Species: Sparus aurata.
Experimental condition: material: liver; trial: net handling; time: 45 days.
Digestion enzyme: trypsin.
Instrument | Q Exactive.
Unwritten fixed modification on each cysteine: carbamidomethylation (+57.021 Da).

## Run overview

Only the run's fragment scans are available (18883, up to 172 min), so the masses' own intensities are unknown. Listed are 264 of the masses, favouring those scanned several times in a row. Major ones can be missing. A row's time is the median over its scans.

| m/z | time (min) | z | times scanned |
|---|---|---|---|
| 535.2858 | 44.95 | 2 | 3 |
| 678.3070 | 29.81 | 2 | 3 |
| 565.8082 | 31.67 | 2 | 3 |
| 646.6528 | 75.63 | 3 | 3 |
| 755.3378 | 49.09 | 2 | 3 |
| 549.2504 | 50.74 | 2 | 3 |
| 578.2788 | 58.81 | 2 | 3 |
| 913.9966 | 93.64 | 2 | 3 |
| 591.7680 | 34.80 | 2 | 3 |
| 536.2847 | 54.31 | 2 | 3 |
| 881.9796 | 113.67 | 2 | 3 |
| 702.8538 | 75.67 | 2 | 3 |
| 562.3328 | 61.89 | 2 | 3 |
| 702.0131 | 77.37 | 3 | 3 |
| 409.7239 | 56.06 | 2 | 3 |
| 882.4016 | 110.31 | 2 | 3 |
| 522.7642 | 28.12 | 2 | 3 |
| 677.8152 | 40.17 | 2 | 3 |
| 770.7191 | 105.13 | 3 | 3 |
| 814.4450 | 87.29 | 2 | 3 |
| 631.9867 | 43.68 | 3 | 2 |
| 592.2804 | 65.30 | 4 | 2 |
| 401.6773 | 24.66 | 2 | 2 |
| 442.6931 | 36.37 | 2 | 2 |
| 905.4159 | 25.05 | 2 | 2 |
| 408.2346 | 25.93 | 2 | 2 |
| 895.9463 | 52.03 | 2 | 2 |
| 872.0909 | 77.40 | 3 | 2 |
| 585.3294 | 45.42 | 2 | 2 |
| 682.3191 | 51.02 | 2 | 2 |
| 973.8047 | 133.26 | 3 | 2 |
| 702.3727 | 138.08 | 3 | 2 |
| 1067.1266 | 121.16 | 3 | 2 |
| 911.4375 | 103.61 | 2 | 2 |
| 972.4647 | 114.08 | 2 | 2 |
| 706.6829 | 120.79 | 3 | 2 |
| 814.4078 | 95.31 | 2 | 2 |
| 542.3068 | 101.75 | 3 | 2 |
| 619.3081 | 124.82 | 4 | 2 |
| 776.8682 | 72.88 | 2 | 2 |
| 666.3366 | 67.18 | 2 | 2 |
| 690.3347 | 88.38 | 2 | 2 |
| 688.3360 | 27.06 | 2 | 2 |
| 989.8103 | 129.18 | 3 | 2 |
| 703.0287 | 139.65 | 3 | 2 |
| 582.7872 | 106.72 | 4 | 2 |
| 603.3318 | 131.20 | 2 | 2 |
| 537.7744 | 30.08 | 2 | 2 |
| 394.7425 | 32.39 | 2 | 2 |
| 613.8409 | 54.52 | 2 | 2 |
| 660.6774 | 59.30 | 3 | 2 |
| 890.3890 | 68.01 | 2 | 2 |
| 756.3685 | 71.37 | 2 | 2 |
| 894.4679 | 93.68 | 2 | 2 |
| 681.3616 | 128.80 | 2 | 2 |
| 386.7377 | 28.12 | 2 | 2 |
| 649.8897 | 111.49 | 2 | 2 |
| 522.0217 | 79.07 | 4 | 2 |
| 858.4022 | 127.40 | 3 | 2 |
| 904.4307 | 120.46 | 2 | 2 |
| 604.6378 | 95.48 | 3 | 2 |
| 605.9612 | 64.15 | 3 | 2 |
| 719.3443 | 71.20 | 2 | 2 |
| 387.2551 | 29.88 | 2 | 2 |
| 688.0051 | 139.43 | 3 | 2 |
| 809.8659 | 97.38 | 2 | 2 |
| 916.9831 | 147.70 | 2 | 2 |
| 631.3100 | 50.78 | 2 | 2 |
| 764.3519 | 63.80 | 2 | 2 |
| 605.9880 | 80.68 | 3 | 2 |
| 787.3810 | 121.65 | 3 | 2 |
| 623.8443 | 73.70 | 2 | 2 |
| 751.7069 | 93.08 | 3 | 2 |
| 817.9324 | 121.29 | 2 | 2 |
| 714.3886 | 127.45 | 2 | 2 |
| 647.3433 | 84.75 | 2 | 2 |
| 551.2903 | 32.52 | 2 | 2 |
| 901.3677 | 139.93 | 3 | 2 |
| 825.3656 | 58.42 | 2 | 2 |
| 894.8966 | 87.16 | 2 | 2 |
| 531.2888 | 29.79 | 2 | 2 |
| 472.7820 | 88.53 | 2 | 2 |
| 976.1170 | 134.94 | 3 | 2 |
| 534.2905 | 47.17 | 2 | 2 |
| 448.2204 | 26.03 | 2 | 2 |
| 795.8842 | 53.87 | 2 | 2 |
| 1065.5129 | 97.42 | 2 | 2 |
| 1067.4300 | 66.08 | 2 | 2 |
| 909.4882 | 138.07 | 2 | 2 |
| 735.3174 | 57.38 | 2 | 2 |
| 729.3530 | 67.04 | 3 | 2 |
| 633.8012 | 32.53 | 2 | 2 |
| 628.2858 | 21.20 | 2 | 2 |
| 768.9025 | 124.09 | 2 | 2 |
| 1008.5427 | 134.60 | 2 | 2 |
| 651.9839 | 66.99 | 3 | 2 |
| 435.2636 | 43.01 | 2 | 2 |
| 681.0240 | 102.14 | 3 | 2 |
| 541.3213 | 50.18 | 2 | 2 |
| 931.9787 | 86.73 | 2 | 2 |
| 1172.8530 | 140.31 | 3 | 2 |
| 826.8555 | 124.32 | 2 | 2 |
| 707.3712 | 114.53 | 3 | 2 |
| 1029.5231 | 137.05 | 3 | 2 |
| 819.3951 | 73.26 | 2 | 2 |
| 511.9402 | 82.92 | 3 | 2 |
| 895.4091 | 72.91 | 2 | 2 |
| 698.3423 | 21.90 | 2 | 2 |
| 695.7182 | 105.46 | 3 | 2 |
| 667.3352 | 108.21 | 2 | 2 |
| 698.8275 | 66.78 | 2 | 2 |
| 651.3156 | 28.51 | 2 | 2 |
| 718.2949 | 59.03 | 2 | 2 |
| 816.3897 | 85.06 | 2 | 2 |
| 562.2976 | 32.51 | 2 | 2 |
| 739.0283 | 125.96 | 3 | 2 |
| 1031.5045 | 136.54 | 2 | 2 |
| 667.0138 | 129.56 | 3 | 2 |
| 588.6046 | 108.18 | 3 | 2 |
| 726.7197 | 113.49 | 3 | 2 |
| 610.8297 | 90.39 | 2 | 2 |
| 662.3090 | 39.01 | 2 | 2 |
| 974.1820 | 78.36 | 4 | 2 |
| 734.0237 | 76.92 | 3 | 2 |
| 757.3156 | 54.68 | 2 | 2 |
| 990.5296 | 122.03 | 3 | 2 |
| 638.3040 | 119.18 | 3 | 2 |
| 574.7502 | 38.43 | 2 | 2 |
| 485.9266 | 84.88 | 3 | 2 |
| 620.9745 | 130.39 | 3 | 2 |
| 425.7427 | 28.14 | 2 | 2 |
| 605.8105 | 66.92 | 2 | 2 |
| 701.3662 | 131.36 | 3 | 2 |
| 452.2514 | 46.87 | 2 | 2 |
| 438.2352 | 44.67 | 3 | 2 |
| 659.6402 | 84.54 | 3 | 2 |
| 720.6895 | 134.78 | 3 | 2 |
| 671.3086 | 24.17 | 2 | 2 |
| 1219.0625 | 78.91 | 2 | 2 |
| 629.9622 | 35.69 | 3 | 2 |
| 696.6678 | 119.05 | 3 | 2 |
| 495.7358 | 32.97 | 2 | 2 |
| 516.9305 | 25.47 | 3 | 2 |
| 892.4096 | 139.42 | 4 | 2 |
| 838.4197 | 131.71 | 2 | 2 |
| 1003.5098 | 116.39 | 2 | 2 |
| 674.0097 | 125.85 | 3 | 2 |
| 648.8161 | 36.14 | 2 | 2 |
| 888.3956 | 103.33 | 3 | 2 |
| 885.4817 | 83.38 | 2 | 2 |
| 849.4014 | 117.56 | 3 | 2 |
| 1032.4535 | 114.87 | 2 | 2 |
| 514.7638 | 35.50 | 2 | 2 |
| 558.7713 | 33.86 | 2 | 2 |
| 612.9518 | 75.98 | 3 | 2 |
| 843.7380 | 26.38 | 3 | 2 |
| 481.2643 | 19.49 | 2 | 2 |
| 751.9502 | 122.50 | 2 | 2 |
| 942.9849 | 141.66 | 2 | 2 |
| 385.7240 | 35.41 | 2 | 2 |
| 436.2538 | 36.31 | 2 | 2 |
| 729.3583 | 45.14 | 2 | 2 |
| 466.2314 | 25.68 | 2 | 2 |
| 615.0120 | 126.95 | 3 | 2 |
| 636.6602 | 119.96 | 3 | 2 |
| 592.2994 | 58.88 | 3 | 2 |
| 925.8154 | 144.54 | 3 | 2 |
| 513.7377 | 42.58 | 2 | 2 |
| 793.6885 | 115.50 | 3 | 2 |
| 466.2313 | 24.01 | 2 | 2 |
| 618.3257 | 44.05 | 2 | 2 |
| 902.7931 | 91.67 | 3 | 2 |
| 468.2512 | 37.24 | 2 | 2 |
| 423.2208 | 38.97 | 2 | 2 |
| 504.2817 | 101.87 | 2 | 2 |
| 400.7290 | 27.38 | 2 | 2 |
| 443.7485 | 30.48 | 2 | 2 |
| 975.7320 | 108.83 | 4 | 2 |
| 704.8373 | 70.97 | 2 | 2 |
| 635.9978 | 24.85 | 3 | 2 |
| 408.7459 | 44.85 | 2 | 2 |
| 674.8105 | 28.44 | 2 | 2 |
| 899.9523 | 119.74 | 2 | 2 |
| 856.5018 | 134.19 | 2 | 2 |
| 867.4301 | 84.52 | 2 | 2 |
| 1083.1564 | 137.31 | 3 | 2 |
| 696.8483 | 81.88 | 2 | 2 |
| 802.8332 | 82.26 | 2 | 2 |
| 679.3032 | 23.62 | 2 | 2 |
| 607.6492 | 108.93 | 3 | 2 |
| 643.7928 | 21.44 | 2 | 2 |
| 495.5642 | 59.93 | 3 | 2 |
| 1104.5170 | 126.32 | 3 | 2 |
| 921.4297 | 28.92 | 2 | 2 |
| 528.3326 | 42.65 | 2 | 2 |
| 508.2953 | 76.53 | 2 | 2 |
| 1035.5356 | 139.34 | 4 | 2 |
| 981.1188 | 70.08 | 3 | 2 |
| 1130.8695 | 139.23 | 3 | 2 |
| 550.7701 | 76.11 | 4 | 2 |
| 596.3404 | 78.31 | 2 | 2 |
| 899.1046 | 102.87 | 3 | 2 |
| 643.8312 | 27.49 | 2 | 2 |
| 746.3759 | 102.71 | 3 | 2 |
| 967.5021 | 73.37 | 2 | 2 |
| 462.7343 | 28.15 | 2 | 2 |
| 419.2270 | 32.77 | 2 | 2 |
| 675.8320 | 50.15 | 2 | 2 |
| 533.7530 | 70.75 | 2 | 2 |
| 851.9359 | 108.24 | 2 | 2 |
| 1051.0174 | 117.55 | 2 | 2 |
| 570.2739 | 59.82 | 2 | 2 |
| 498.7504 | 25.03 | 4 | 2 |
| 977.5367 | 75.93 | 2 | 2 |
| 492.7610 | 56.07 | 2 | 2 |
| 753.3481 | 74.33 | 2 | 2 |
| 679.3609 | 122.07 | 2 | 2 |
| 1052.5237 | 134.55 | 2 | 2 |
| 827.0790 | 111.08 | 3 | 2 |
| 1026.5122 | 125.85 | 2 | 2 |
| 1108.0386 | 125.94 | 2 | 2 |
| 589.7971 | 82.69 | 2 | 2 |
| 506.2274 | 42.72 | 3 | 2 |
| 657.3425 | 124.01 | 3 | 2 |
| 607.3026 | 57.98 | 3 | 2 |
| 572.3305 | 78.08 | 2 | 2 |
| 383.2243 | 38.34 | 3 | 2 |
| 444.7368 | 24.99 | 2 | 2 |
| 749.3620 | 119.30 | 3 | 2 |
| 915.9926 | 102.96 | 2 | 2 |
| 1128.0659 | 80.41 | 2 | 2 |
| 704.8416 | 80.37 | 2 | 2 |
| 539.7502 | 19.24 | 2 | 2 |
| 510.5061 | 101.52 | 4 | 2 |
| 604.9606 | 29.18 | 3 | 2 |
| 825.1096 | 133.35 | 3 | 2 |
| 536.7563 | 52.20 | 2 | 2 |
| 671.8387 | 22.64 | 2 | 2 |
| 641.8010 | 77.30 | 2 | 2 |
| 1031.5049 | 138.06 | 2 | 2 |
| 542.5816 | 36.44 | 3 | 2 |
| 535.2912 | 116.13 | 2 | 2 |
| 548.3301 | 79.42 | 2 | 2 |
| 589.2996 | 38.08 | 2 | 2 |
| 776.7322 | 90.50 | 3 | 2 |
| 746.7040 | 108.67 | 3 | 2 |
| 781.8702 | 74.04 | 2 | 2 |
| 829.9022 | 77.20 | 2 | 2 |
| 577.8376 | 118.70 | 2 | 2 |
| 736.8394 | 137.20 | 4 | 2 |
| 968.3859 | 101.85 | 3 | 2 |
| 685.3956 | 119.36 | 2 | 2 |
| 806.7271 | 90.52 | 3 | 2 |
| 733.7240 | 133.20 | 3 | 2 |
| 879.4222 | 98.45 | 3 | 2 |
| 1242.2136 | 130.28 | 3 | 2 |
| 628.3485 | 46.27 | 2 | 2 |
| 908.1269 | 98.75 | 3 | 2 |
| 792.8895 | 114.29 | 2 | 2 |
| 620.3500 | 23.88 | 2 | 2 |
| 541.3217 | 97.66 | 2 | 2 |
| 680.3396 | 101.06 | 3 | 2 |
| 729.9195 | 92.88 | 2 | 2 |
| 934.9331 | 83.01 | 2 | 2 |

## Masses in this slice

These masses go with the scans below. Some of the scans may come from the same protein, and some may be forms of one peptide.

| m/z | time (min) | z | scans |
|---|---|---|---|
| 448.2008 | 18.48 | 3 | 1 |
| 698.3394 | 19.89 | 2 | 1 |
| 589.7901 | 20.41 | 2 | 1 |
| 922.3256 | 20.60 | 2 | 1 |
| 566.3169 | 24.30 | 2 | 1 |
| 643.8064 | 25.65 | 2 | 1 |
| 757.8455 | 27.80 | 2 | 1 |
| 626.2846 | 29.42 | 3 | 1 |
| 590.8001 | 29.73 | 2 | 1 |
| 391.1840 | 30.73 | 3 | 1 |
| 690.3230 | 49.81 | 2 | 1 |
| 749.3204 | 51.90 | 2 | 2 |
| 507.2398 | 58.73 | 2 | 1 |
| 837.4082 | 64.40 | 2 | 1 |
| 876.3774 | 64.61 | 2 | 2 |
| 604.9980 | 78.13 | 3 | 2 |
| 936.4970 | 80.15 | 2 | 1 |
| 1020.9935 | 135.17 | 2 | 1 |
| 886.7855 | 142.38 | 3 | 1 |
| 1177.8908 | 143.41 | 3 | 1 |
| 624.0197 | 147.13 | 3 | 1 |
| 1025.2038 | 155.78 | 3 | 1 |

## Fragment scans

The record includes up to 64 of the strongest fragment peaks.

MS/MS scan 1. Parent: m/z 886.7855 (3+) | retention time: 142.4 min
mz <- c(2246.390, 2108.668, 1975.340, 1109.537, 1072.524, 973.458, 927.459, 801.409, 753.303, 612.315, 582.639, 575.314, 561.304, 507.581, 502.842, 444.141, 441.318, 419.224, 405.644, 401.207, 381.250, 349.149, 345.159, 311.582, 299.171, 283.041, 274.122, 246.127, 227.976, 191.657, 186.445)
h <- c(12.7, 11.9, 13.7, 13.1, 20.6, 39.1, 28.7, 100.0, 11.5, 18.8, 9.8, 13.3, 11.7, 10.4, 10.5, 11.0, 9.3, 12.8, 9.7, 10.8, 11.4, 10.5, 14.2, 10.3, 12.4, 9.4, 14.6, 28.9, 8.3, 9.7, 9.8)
Suggested sequence: CIAPVALSDVVLGQYVGDPEGVGQSK, 90%
From: Glucose-6-phosphate 1-dehydrogenase (G6PD, A0A671XWC8)
Peak assignments: a2 246.127 | b2 274.122 | internal LGQ 299.171 | b3 345.159 | internal GQY 349.149 | internal IAPV 381.250 | y8²⁺ 401.207 | y4 419.224 | y6 575.314 | b6 612.315 | y8 801.409 | b9 927.459 | y10 973.458 | y11 1072.524

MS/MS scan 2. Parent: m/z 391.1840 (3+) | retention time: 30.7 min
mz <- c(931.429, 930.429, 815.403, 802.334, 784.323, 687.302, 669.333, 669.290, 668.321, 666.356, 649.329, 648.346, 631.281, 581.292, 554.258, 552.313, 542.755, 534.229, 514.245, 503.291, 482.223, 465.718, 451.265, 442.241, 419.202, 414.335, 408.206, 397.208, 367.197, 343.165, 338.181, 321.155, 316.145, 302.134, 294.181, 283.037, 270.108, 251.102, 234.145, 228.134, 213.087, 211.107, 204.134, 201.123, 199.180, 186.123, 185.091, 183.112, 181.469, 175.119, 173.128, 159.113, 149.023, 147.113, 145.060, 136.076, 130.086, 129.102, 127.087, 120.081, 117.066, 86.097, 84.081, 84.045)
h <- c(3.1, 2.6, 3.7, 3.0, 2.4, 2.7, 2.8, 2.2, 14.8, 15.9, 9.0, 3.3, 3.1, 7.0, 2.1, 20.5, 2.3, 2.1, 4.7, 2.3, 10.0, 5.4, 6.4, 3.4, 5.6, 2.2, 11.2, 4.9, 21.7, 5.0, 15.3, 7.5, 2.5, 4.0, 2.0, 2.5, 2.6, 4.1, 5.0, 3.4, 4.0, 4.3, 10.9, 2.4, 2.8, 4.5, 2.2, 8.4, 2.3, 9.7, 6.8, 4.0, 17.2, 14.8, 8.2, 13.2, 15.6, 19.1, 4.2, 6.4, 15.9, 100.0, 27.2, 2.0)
Suggested sequence: SGPDFRDYSK, 99%
From: Keratin 18a, tandem duplicate 1 (LOC115585319, A0A671U6B7) (or a close relative)
Peak assignments: immonium K-NH3 84.081 | a2 117.066 | immonium F 120.081 | y1-H2O 129.102 | y1-NH3 130.086 | immonium Y 136.076 | b2 145.060 | y1 147.113 | y2 234.145 | internal GPD 270.108 | y8³⁺ 343.165 | y3 397.208 | y6²⁺ 408.206 | internal DFR 419.202 | y7²⁺ 465.718 | y8²⁺ 514.245 | internal DFRD 534.229 | y9²⁺ 542.755 | internal PDFRD 631.281 | y6 815.403 | y7 930.429

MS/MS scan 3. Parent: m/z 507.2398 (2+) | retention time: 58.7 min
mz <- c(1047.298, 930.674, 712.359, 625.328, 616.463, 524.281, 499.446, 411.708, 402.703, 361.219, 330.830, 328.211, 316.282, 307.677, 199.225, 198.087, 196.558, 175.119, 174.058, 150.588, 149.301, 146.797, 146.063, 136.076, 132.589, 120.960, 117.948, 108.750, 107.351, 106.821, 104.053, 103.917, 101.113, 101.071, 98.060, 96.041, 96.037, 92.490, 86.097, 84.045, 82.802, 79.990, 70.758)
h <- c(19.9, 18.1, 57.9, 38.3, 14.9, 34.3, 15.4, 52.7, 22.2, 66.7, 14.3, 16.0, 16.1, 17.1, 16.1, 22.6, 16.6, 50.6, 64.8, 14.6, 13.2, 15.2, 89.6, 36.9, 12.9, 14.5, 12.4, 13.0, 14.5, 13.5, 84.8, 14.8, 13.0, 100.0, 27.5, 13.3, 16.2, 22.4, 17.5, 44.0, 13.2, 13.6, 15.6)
Suggested sequence: (ac)-MQSTYSVR, 99%
From: Keratin 18a, tandem duplicate 1 (LOC115585319, A0A671U6B7) (or a close relative)
Peak assignments: immonium Q-NH3 84.045 | immonium Q 101.071 | immonium M 104.053 | immonium Y 136.076 | a1 146.063 | b1 174.058 | y1 175.119 | y3 361.219 | y7-H2O²⁺ 411.708 | y4 524.281 | y5 625.328 | y6 712.359

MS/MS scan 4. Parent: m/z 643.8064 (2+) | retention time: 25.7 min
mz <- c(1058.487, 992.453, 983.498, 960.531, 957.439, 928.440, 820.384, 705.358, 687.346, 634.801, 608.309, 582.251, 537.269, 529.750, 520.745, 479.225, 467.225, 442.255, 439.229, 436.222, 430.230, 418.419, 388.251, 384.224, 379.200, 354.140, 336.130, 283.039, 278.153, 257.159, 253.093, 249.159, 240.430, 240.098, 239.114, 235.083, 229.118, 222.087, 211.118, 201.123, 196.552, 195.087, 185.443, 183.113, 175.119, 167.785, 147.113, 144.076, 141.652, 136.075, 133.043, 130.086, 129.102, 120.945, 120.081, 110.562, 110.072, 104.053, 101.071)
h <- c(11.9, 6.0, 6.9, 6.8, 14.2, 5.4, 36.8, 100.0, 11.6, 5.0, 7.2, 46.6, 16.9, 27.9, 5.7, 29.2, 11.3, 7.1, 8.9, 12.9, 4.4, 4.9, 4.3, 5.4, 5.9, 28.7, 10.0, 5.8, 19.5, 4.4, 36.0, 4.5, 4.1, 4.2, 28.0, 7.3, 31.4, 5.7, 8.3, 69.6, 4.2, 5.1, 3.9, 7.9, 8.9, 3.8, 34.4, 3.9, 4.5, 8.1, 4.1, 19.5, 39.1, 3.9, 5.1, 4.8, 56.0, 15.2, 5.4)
Suggested sequence: DITHDPATGTMK, 99%
From: Cellular retinoic acid-binding protein 1 (rbp5, A0A671WK85)
Peak assignments: immonium M 104.053 | immonium H 110.072 | y1-H2O 129.102 | y1-NH3 130.086 | y1 147.113 | a2 201.123 | internal TH-CO 211.118 | b2 229.118 | internal TH 239.114 | internal HD 253.093 | y2 278.153 | internal THD-H2O 336.130 | internal THD 354.140 | y3 379.200 | y4 436.222 | a4 439.229 | b4 467.225 | y9²⁺ 479.225 | y10-H2O²⁺ 520.745 | y10²⁺ 529.750 | y5 537.269 | b5 582.251 | y6 608.309 | precursor-H2O²⁺ 634.801 | y7-H2O 687.346 | y7 705.358 | y8 820.384 | y9 957.439 | y10 1058.487

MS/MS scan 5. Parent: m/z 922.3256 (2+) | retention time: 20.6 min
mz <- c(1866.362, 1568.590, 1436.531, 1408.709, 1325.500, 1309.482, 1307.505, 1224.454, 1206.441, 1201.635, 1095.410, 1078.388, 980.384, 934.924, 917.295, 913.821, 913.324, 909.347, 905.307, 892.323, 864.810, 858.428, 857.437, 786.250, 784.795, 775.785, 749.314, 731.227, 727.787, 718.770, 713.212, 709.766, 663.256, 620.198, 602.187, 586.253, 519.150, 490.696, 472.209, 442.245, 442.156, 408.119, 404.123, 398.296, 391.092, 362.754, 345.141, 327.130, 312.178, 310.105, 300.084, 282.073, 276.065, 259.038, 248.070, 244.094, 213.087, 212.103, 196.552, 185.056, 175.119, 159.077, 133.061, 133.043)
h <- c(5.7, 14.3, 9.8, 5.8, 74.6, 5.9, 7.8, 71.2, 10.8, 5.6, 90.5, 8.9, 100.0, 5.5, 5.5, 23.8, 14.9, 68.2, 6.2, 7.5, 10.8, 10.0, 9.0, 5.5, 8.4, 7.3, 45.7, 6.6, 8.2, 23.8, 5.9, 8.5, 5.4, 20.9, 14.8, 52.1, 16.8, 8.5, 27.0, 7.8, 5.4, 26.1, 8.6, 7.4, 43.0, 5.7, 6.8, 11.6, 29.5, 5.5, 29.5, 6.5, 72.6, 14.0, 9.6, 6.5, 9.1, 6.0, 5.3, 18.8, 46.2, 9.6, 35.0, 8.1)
Suggested sequence: unknown

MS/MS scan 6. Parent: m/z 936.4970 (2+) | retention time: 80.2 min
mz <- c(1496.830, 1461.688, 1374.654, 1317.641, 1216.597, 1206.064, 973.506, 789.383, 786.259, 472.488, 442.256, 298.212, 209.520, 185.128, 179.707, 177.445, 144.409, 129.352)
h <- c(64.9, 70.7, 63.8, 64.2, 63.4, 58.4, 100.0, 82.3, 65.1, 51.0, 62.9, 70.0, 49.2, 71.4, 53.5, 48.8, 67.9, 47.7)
Suggested sequence: ALIISGTNEALQETGGAAR, 90%
From: Inter-alpha-trypsin inhibitor heavy chain H3 (ITIH3, A0A671VC43)
Peak assignments: b2 185.128 | b3 298.212 | y8 789.383 | y10 973.506 | y12 1216.597 | y13 1317.641 | y14 1374.654 | y15 1461.688

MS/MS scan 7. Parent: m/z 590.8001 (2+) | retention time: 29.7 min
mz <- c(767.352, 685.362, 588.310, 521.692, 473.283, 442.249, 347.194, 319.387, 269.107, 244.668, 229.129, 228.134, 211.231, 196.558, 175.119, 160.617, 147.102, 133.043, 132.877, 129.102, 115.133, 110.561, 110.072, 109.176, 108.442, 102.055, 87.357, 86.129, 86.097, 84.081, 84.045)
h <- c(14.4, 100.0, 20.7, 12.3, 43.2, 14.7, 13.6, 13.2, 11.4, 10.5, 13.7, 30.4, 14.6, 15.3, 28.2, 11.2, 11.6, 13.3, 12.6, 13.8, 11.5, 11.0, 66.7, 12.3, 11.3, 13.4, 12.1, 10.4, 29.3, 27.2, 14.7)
Suggested sequence: LNMHPDGGIAR, 98%
From: Allantoate amidinohydrolase (S4W3N7)
Peak assignments: immonium L/I 86.097 | immonium H 110.072 | y1 175.119 | b2 228.134 | y2-NH3 229.129 | internal MH 269.107 | y5 473.283 | y6 588.310 | y7 685.362

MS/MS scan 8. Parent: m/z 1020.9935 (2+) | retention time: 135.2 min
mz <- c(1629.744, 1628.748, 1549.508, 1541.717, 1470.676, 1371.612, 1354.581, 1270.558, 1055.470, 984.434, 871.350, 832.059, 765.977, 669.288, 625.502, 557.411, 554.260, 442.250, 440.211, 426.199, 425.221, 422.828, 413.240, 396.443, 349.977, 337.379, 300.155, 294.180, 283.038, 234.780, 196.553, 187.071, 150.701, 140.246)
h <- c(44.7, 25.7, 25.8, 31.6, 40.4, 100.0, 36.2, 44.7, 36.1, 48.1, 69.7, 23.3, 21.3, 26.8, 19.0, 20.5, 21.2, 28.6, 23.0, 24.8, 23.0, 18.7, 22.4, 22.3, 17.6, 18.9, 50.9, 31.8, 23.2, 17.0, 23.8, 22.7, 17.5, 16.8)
Suggested sequence: GELLSAVTNTALSDDEMFK, 99%
From: Ribosome binding protein 1b (LOC115581698, A0A671V3Q8)
Peak assignments: b2 187.071 | y2 294.180 | b3 300.155 | b4 413.240 | y3 425.221 | y4 554.260 | y5 669.288 | y7 871.350 | y8 984.434 | y9 1055.470 | y11 1270.558 | y12-NH3 1354.581 | y12 1371.612 | y13 1470.676 | y14 1541.717 | y15 1628.748 | y15 M+1 1629.744

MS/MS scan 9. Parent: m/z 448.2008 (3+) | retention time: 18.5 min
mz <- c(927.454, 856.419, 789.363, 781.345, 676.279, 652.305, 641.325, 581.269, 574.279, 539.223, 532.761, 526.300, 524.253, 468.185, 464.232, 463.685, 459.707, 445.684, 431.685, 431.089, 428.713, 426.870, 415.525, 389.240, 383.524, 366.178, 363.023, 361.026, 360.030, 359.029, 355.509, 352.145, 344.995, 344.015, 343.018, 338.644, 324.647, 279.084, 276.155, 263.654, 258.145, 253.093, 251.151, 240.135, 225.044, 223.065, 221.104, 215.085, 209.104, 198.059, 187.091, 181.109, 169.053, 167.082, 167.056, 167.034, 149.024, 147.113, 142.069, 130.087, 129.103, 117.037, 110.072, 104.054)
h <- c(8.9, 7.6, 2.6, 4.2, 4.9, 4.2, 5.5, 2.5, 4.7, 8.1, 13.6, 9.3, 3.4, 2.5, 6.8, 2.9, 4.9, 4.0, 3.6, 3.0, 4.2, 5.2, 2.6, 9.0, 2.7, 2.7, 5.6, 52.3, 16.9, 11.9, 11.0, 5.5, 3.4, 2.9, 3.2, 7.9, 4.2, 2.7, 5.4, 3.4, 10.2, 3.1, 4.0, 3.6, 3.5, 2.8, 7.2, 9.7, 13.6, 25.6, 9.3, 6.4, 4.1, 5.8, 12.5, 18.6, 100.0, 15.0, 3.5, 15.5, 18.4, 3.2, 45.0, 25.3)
Suggested sequence: MM(ox)HASQDHLEK, 60%; else M(ox)MHASQDHLEK, 35%
From: Nucleoside diphosphate kinase (LOC115571334, A0A671VSM6)
Peak assignments under the best match: immonium M 104.054 | immonium H 110.072 | y1-H2O 129.103 | y1-NH3 130.087 | y1 147.113 | b2-CH4SO 215.085 | y2-H2O 258.145 | y4²⁺ 263.654 | y2 276.155 | b2 279.084 | b3-CH4SO 352.145 | y9³⁺ 355.509 | internal DHL 366.178 | y3 389.240 | precursor-CH4SO³⁺ 426.870 | y7²⁺ 428.713 | y8²⁺ 464.232 | internal SQDH 468.185 | y4 526.300 | y9²⁺ 532.761 | y5 641.325 | y7 856.419 | y8 927.454

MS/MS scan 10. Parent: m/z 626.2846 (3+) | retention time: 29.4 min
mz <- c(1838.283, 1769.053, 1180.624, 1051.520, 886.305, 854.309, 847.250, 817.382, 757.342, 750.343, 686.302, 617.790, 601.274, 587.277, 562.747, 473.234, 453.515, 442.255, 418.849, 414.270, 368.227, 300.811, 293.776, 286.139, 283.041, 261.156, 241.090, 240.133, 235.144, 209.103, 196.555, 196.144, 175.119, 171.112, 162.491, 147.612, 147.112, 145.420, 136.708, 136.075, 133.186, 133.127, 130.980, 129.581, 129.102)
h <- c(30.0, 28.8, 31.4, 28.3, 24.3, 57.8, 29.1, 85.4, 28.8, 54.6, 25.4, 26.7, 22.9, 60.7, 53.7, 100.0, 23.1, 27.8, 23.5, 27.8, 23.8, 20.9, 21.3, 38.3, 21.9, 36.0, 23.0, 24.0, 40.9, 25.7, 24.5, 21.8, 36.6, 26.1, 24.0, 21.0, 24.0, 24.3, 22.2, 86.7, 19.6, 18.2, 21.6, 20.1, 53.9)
Suggested sequence: VAAHCFAQNQYNPDNK, 99%
From: Phospholipase A2 (A0A1L4FR04)
Peak assignments: y1-H2O 129.102 | immonium Y 136.075 | y1 147.112 | b2 171.112 | y2 261.156 | y4 473.234 | y5 587.277 | b6 686.302 | y6 750.343 | b7 757.342

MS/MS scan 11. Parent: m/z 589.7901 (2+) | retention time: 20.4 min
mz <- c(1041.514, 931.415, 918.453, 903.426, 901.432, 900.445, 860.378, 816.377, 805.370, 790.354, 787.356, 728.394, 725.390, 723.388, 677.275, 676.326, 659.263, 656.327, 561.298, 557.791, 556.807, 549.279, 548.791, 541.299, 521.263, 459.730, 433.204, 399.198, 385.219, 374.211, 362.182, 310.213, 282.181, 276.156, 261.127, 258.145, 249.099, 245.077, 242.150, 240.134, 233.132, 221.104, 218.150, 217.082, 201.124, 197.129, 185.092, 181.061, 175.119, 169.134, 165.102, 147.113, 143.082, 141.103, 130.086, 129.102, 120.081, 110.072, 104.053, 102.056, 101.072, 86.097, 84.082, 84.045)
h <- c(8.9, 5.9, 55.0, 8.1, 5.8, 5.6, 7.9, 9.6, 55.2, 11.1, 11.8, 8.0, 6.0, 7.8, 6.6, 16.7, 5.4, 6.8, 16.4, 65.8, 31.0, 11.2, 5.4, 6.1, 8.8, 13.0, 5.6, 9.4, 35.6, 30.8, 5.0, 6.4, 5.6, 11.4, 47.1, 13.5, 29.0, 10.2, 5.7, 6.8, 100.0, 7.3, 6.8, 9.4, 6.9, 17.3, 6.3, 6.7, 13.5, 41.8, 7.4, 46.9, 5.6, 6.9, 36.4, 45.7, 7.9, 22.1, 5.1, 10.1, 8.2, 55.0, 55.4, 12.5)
Suggested sequence: M(ox)LIEDREEK, 99%
From: Inter-alpha-trypsin inhibitor heavy chain H3 (ITIH3, A0A671VC43)
Peak assignments: immonium E-H2O 84.045 | immonium K-NH3 84.082 | immonium L/I 86.097 | immonium E 102.056 | immonium M 104.053 | y1-H2O 129.102 | y1-NH3 130.086 | y1 147.113 | b2-CH4SO 197.129 | internal ED-CO 217.082 | a2 233.132 | internal ED 245.077 | y2-H2O 258.145 | b2 261.127 | y2 276.156 | b3-CH4SO 310.213 | b3 374.211 | y7²⁺ 459.730 | precursor-CH4SO²⁺ 557.791 | y4 561.298 | y5 676.326 | y6-H2O 787.356 | y6 805.370 | y7-H2O 900.445 | y7-NH3 901.432 | b7 903.426 | y7 918.453

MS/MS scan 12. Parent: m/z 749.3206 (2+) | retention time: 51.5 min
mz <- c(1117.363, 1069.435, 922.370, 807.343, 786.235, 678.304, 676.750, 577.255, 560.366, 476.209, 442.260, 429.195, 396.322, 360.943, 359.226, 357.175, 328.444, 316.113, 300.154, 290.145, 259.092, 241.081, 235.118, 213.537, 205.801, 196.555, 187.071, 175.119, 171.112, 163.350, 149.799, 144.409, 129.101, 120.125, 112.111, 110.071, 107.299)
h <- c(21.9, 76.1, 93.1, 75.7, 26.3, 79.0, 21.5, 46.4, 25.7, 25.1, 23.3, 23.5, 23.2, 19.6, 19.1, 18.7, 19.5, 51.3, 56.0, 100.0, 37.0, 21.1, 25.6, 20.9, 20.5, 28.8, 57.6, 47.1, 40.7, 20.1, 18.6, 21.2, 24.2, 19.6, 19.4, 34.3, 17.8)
Suggested sequence: LGEEFDETTADDR, 99%
From: Cellular retinoic acid-binding protein 1 (H-FABP, M9P0N9)
Peak assignments: b2 171.112 | y1 175.119 | internal GE 187.071 | internal EE-H2O 241.081 | internal EE 259.092 | y2 290.145 | b3 300.154 | internal GEE 316.113 | b4 429.195 | y4 476.209 | y5 577.255 | y6 678.304 | y7 807.343 | y8 922.370 | y9 1069.435

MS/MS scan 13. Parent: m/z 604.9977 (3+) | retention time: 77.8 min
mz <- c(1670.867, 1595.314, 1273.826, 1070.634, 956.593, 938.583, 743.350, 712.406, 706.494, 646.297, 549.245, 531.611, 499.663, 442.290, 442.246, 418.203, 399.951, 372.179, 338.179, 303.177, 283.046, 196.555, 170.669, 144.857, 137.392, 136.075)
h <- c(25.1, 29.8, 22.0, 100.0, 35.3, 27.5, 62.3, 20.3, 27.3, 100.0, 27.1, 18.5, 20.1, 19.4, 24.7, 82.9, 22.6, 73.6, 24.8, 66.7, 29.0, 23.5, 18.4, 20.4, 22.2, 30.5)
Suggested sequence: ILIRPIYSNPPMN(deam)GAR, 90%
From: Aspartate aminotransferase (GOT2, A0A671UCE4)
Peak assignments: immonium Y 136.075 | y3 303.177 | y7²⁺ 372.179 | y4 418.203 | y5 549.245 | y6 646.297 | b6 706.494 | y7 743.350 | b8-H2O 938.583 | b8 956.593 | b9 1070.634

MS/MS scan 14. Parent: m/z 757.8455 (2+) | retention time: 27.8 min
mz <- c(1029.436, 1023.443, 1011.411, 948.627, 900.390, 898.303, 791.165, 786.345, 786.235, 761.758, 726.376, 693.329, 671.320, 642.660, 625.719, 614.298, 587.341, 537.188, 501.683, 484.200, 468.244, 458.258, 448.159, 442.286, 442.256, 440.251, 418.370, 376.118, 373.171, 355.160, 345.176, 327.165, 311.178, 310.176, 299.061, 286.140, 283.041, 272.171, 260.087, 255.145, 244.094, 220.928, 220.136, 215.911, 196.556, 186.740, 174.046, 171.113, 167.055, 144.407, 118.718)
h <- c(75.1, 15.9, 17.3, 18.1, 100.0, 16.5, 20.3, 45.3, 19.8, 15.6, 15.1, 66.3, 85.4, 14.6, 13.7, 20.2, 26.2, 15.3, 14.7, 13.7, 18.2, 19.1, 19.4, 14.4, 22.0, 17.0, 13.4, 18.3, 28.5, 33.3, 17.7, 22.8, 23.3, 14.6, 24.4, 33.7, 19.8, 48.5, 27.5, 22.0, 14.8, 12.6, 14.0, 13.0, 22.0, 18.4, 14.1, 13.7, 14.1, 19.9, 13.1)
Suggested sequence: IGDSLENN(deam)GNNNPR, 98%
From: F-lectin (A0A190KRF1)
Peak assignments: b2 171.113 | internal EN 244.094 | y2-NH3 255.145 | internal GDS 260.087 | y2 272.171 | b3 286.140 | a4 345.176 | b4-H2O 355.160 | b4 373.171 | b5-H2O 468.244 | y5 614.298 | y6 671.320 | y7 786.345 | y8 900.390 | y9-H2O 1011.411 | y9 1029.436

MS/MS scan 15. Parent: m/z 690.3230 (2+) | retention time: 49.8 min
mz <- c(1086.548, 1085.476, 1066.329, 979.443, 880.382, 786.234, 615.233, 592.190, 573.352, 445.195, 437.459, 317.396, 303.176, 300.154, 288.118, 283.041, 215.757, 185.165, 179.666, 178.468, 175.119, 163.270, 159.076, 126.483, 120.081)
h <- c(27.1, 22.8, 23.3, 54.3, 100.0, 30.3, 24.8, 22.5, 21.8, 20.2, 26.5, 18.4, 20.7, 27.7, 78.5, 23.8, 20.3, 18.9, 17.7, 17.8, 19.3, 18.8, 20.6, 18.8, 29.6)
Suggested sequence: no confident match

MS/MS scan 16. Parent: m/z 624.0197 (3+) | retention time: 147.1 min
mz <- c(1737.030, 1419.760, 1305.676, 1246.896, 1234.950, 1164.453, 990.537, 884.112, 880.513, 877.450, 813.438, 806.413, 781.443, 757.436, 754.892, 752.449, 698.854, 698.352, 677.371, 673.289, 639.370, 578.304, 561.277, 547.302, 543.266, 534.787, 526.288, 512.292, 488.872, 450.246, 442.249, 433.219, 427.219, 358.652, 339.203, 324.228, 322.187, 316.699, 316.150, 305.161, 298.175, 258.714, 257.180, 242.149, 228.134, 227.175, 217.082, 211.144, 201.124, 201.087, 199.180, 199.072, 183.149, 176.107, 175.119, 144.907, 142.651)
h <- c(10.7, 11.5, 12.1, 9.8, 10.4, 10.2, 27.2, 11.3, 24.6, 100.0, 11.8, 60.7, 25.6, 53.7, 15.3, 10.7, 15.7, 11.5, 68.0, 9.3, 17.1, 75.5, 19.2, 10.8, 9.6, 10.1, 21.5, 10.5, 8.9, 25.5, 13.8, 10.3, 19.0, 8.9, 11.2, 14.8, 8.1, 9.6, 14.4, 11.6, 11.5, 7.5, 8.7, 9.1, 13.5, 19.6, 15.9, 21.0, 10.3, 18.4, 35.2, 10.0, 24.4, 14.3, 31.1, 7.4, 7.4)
Suggested sequence: LLQPISEVIAEVQQFR, 99%
From: Adenylyl cyclase-associated protein (CAP1, A0A671U7N5)
Peak assignments: y1 175.119 | internal PI-CO 183.149 | internal SE-H2O 199.072 | a2 199.180 | internal AE 201.087 | internal IS 201.124 | internal PI 211.144 | internal SE 217.082 | b2 227.175 | internal VQ 228.134 | internal LQ 242.149 | internal PIS 298.175 | y2-NH3 305.161 | internal SEV 316.150 | y2 322.187 | internal LQP 339.203 | internal PISE 427.219 | y3-NH3 433.219 | y3 450.246 | internal PISEV 526.288 | y4-NH3 561.277 | y4 578.304 | internal PISEVI 639.370 | y5 677.371 | b7 781.443 | y6 806.413 | y14-H2O²⁺ 813.438 | y7 877.450 | b8 880.513 | y8 990.537 | y11 1305.676

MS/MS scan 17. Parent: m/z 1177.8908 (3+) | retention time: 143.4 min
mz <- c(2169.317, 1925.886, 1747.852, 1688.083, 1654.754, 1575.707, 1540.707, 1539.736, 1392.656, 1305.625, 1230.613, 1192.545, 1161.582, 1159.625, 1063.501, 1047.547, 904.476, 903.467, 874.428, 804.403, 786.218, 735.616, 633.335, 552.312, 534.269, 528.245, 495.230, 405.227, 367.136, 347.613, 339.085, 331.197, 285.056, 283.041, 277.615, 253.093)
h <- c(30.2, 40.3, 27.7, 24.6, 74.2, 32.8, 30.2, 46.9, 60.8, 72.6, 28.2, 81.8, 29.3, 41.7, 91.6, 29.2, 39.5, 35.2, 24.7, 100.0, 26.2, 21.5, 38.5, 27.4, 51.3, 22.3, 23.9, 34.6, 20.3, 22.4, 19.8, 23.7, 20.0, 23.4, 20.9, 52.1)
Suggested sequence: DHNKPINQVLSEMTGGGVDFSLECVGNVEVMR, 90%
From: Alcohol dehydrogenase 1 (LOC115566466, A0A671WN04)
Peak assignments: b2 253.093 | b3 367.136 | y3 405.227 | b4 495.230 | y4 534.269 | internal PINQV 552.312 | y5 633.335 | y7 804.403 | y8 903.467 | y8 M+1 904.476 | y9 1063.501 | b10 1159.625 | y10 1192.545 | y11 1305.625 | y12 1392.656 | y13 1539.736 | y14 1654.754

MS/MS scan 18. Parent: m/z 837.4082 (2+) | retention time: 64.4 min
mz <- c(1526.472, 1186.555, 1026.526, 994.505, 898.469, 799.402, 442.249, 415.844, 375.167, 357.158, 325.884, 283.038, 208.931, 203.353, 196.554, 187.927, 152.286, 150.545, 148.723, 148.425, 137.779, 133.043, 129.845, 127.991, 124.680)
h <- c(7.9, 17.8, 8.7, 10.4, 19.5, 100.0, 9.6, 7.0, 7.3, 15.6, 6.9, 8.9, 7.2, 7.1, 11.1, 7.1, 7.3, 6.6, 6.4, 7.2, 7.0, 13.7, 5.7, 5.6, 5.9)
Suggested sequence: ITCLCQVPQDVANR, 90%
From: Alanine--tRNA ligase (AARS, A0A671VHR4)
Peak assignments: immonium C(cam) 133.043 | b3-H2O 357.158 | b3 375.167 | y7 799.402 | y8 898.469 | y9 1026.526 | y10 1186.555

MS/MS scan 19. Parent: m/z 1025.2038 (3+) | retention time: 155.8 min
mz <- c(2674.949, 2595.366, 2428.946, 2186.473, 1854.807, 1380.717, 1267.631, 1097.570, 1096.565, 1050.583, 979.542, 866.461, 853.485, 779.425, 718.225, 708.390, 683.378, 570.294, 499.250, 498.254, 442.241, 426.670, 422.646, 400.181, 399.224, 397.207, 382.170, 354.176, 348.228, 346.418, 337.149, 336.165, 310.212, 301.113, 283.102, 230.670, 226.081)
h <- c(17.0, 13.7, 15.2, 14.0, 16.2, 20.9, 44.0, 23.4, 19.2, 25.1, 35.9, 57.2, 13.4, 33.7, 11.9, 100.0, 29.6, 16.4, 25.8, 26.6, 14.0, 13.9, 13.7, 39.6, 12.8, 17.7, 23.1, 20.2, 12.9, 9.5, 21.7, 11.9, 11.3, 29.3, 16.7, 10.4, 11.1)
Suggested sequence: ENGVVPVIMEILGQDVLGCALSAPLTSYK, 90%
From: Leucine--tRNA ligase, cytoplasmic (LARS1, A0A671UWT6)
Peak assignments: b2-H2O 226.081 | b3-H2O 283.102 | b3 301.113 | internal PVI 310.212 | b4-H2O 382.170 | y3 397.207 | internal PLTS 399.224 | b4 400.181 | y4 498.254 | b5 499.250 | internal PVIME 570.294 | internal PVIMEI 683.378 | y6 708.390 | y7 779.425 | y8 866.461 | y9 979.542 | y10 1050.583 | y12 1267.631 | y13 1380.717

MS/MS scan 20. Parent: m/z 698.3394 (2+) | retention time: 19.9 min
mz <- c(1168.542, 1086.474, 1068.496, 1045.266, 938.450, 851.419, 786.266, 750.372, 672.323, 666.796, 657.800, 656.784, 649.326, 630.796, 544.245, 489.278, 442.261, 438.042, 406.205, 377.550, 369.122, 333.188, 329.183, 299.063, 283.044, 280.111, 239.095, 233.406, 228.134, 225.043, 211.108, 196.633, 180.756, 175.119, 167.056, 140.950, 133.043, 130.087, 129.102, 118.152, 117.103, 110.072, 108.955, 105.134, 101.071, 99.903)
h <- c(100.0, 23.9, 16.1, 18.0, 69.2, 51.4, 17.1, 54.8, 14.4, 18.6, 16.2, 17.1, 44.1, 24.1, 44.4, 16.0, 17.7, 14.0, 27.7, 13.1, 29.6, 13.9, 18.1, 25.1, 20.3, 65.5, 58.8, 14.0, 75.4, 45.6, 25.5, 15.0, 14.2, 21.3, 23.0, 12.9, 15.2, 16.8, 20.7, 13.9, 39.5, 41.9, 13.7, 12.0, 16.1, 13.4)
Suggested sequence: VQTESTTGSVGSSR, 99%
From: Protein pelota homolog (PELO, A0A671YL14)
Peak assignments: immonium Q 101.071 | y1 175.119 | b2-NH3 211.108 | b2 228.134 | b3 329.183 | y4 406.205 | y7 649.326 | y8 750.372 | y9 851.419 | y10 938.450 | y12 1168.542

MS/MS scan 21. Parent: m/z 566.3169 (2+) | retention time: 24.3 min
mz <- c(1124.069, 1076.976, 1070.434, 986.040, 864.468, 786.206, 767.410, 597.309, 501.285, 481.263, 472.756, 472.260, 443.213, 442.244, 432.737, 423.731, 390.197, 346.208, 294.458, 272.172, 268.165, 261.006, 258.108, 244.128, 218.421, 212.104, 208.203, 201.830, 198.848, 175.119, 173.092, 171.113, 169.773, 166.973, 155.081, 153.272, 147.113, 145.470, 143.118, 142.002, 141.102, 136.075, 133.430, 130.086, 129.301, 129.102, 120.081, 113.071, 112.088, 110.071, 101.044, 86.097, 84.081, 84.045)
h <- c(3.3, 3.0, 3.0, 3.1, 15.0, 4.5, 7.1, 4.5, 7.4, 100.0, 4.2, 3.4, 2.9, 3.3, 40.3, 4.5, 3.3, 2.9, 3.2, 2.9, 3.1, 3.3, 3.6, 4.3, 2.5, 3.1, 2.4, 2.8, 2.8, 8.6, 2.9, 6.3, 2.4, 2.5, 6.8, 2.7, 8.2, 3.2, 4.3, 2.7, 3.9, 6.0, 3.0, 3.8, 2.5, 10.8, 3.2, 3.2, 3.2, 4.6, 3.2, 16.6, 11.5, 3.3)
Suggested sequence: VAPPGLSHTPR, 99%
From: Sodium/potassium-transporting ATPase subunit beta (ATP1B1, A0A671UZW6)
Peak assignments: immonium L/I 86.097 | immonium H 110.071 | immonium R-NH3 112.088 | a2 143.118 | internal PG 155.081 | b2 171.113 | y1 175.119 | b3 268.165 | y2 272.172 | y8-H2O²⁺ 423.731 | y8²⁺ 432.737 | y9-H2O²⁺ 472.260 | y9²⁺ 481.263 | y5 597.309 | y7 767.410 | y8 864.468

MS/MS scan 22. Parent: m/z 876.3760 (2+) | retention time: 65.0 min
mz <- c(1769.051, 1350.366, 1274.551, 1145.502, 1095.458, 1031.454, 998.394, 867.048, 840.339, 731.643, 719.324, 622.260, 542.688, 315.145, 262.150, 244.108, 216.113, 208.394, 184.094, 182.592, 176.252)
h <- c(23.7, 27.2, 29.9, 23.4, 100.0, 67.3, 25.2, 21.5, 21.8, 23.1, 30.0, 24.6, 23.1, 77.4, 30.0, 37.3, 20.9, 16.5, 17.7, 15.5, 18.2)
Suggested sequence: GWAVENPSAM(ox)ACAESR, 90%
From: Alcohol dehydrogenase 1 (LOC115566466, A0A671WN04)
Peak assignments: a2 216.113 | b2 244.108 | y2 262.150 | b3 315.145 | y5 622.260 | y7 840.339 | y9 998.394 | y10-CH4SO 1031.454 | y10 1095.458 | y11-CH4SO 1145.502

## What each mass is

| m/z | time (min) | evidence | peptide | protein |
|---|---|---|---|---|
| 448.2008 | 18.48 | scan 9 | MM(ox)HASQDHLEK (site uncertain) | Nucleoside diphosphate kinase (A0A671VSM6) |
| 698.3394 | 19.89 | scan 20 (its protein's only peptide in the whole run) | VQTESTTGSVGSSR | PELO (rests on one peptide) |
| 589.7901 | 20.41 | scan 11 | M(ox)LIEDREEK | ITIH3 |
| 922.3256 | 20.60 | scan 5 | not assigned | - |
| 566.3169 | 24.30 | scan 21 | VAPPGLSHTPR | ATP1B1 |
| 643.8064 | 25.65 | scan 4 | DITHDPATGTMK | rbp5 |
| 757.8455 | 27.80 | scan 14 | IGDSLENN(deam)GNNNPR | F-lectin (A0A190KRF1) |
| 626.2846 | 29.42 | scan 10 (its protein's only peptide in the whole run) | VAAHCFAQNQYNPDNK | Phospholipase A2 (A0A1L4FR04) (rests on one peptide) |
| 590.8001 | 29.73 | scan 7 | LNMHPDGGIAR | Allantoate amidinohydrolase (S4W3N7) |
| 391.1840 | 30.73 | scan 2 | SGPDFRDYSK | Keratin 18a, tandem duplicate 1 (A0A671U6B7) (or a close relative) |
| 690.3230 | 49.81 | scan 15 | not assigned | - |
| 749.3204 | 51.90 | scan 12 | LGEEFDETTADDR | H-FABP |
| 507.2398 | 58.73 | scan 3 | (ac)-MQSTYSVR | Keratin 18a, tandem duplicate 1 (A0A671U6B7) (or a close relative) |
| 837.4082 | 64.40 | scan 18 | ITCLCQVPQDVANR | AARS |
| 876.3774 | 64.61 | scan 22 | GWAVENPSAM(ox)ACAESR | Alcohol dehydrogenase 1 (A0A671WN04) |
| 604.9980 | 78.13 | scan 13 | ILIRPIYSNPPMN(deam)GAR | GOT2 |
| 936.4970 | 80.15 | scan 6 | ALIISGTNEALQETGGAAR | ITIH3 |
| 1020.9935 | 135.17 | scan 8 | GELLSAVTNTALSDDEMFK | Ribosome binding protein 1b (A0A671V3Q8) |
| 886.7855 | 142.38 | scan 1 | CIAPVALSDVVLGQYVGDPEGVGQSK | G6PD |
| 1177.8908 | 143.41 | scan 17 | DHNKPINQVLSEMTGGGVDFSLECVGNVEVMR | Alcohol dehydrogenase 1 (A0A671WN04) |
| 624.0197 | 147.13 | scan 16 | LLQPISEVIAEVQQFR | CAP1 |
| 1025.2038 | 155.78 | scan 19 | ENGVVPVIMEILGQDVLGCALSAPLTSYK | LARS1 |

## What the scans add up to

- Scans 2 and 3: 2 peptides of Keratin 18a, tandem duplicate 1 (LOC115585319, A0A671U6B7). These scans cover residues 1-8 and 120-129 of its 427 residues.
- Scans 6 and 11: 2 peptides of Inter-alpha-trypsin inhibitor heavy chain H3 (ITIH3, A0A671VC43). These scans cover residues 27-45 and 386-394 of its 886 residues.
- Scans 17 and 22: 2 peptides of Alcohol dehydrogenase 1 (LOC115566466, A0A671WN04). These scans cover residues 116-131 and 247-278 of its 398 residues.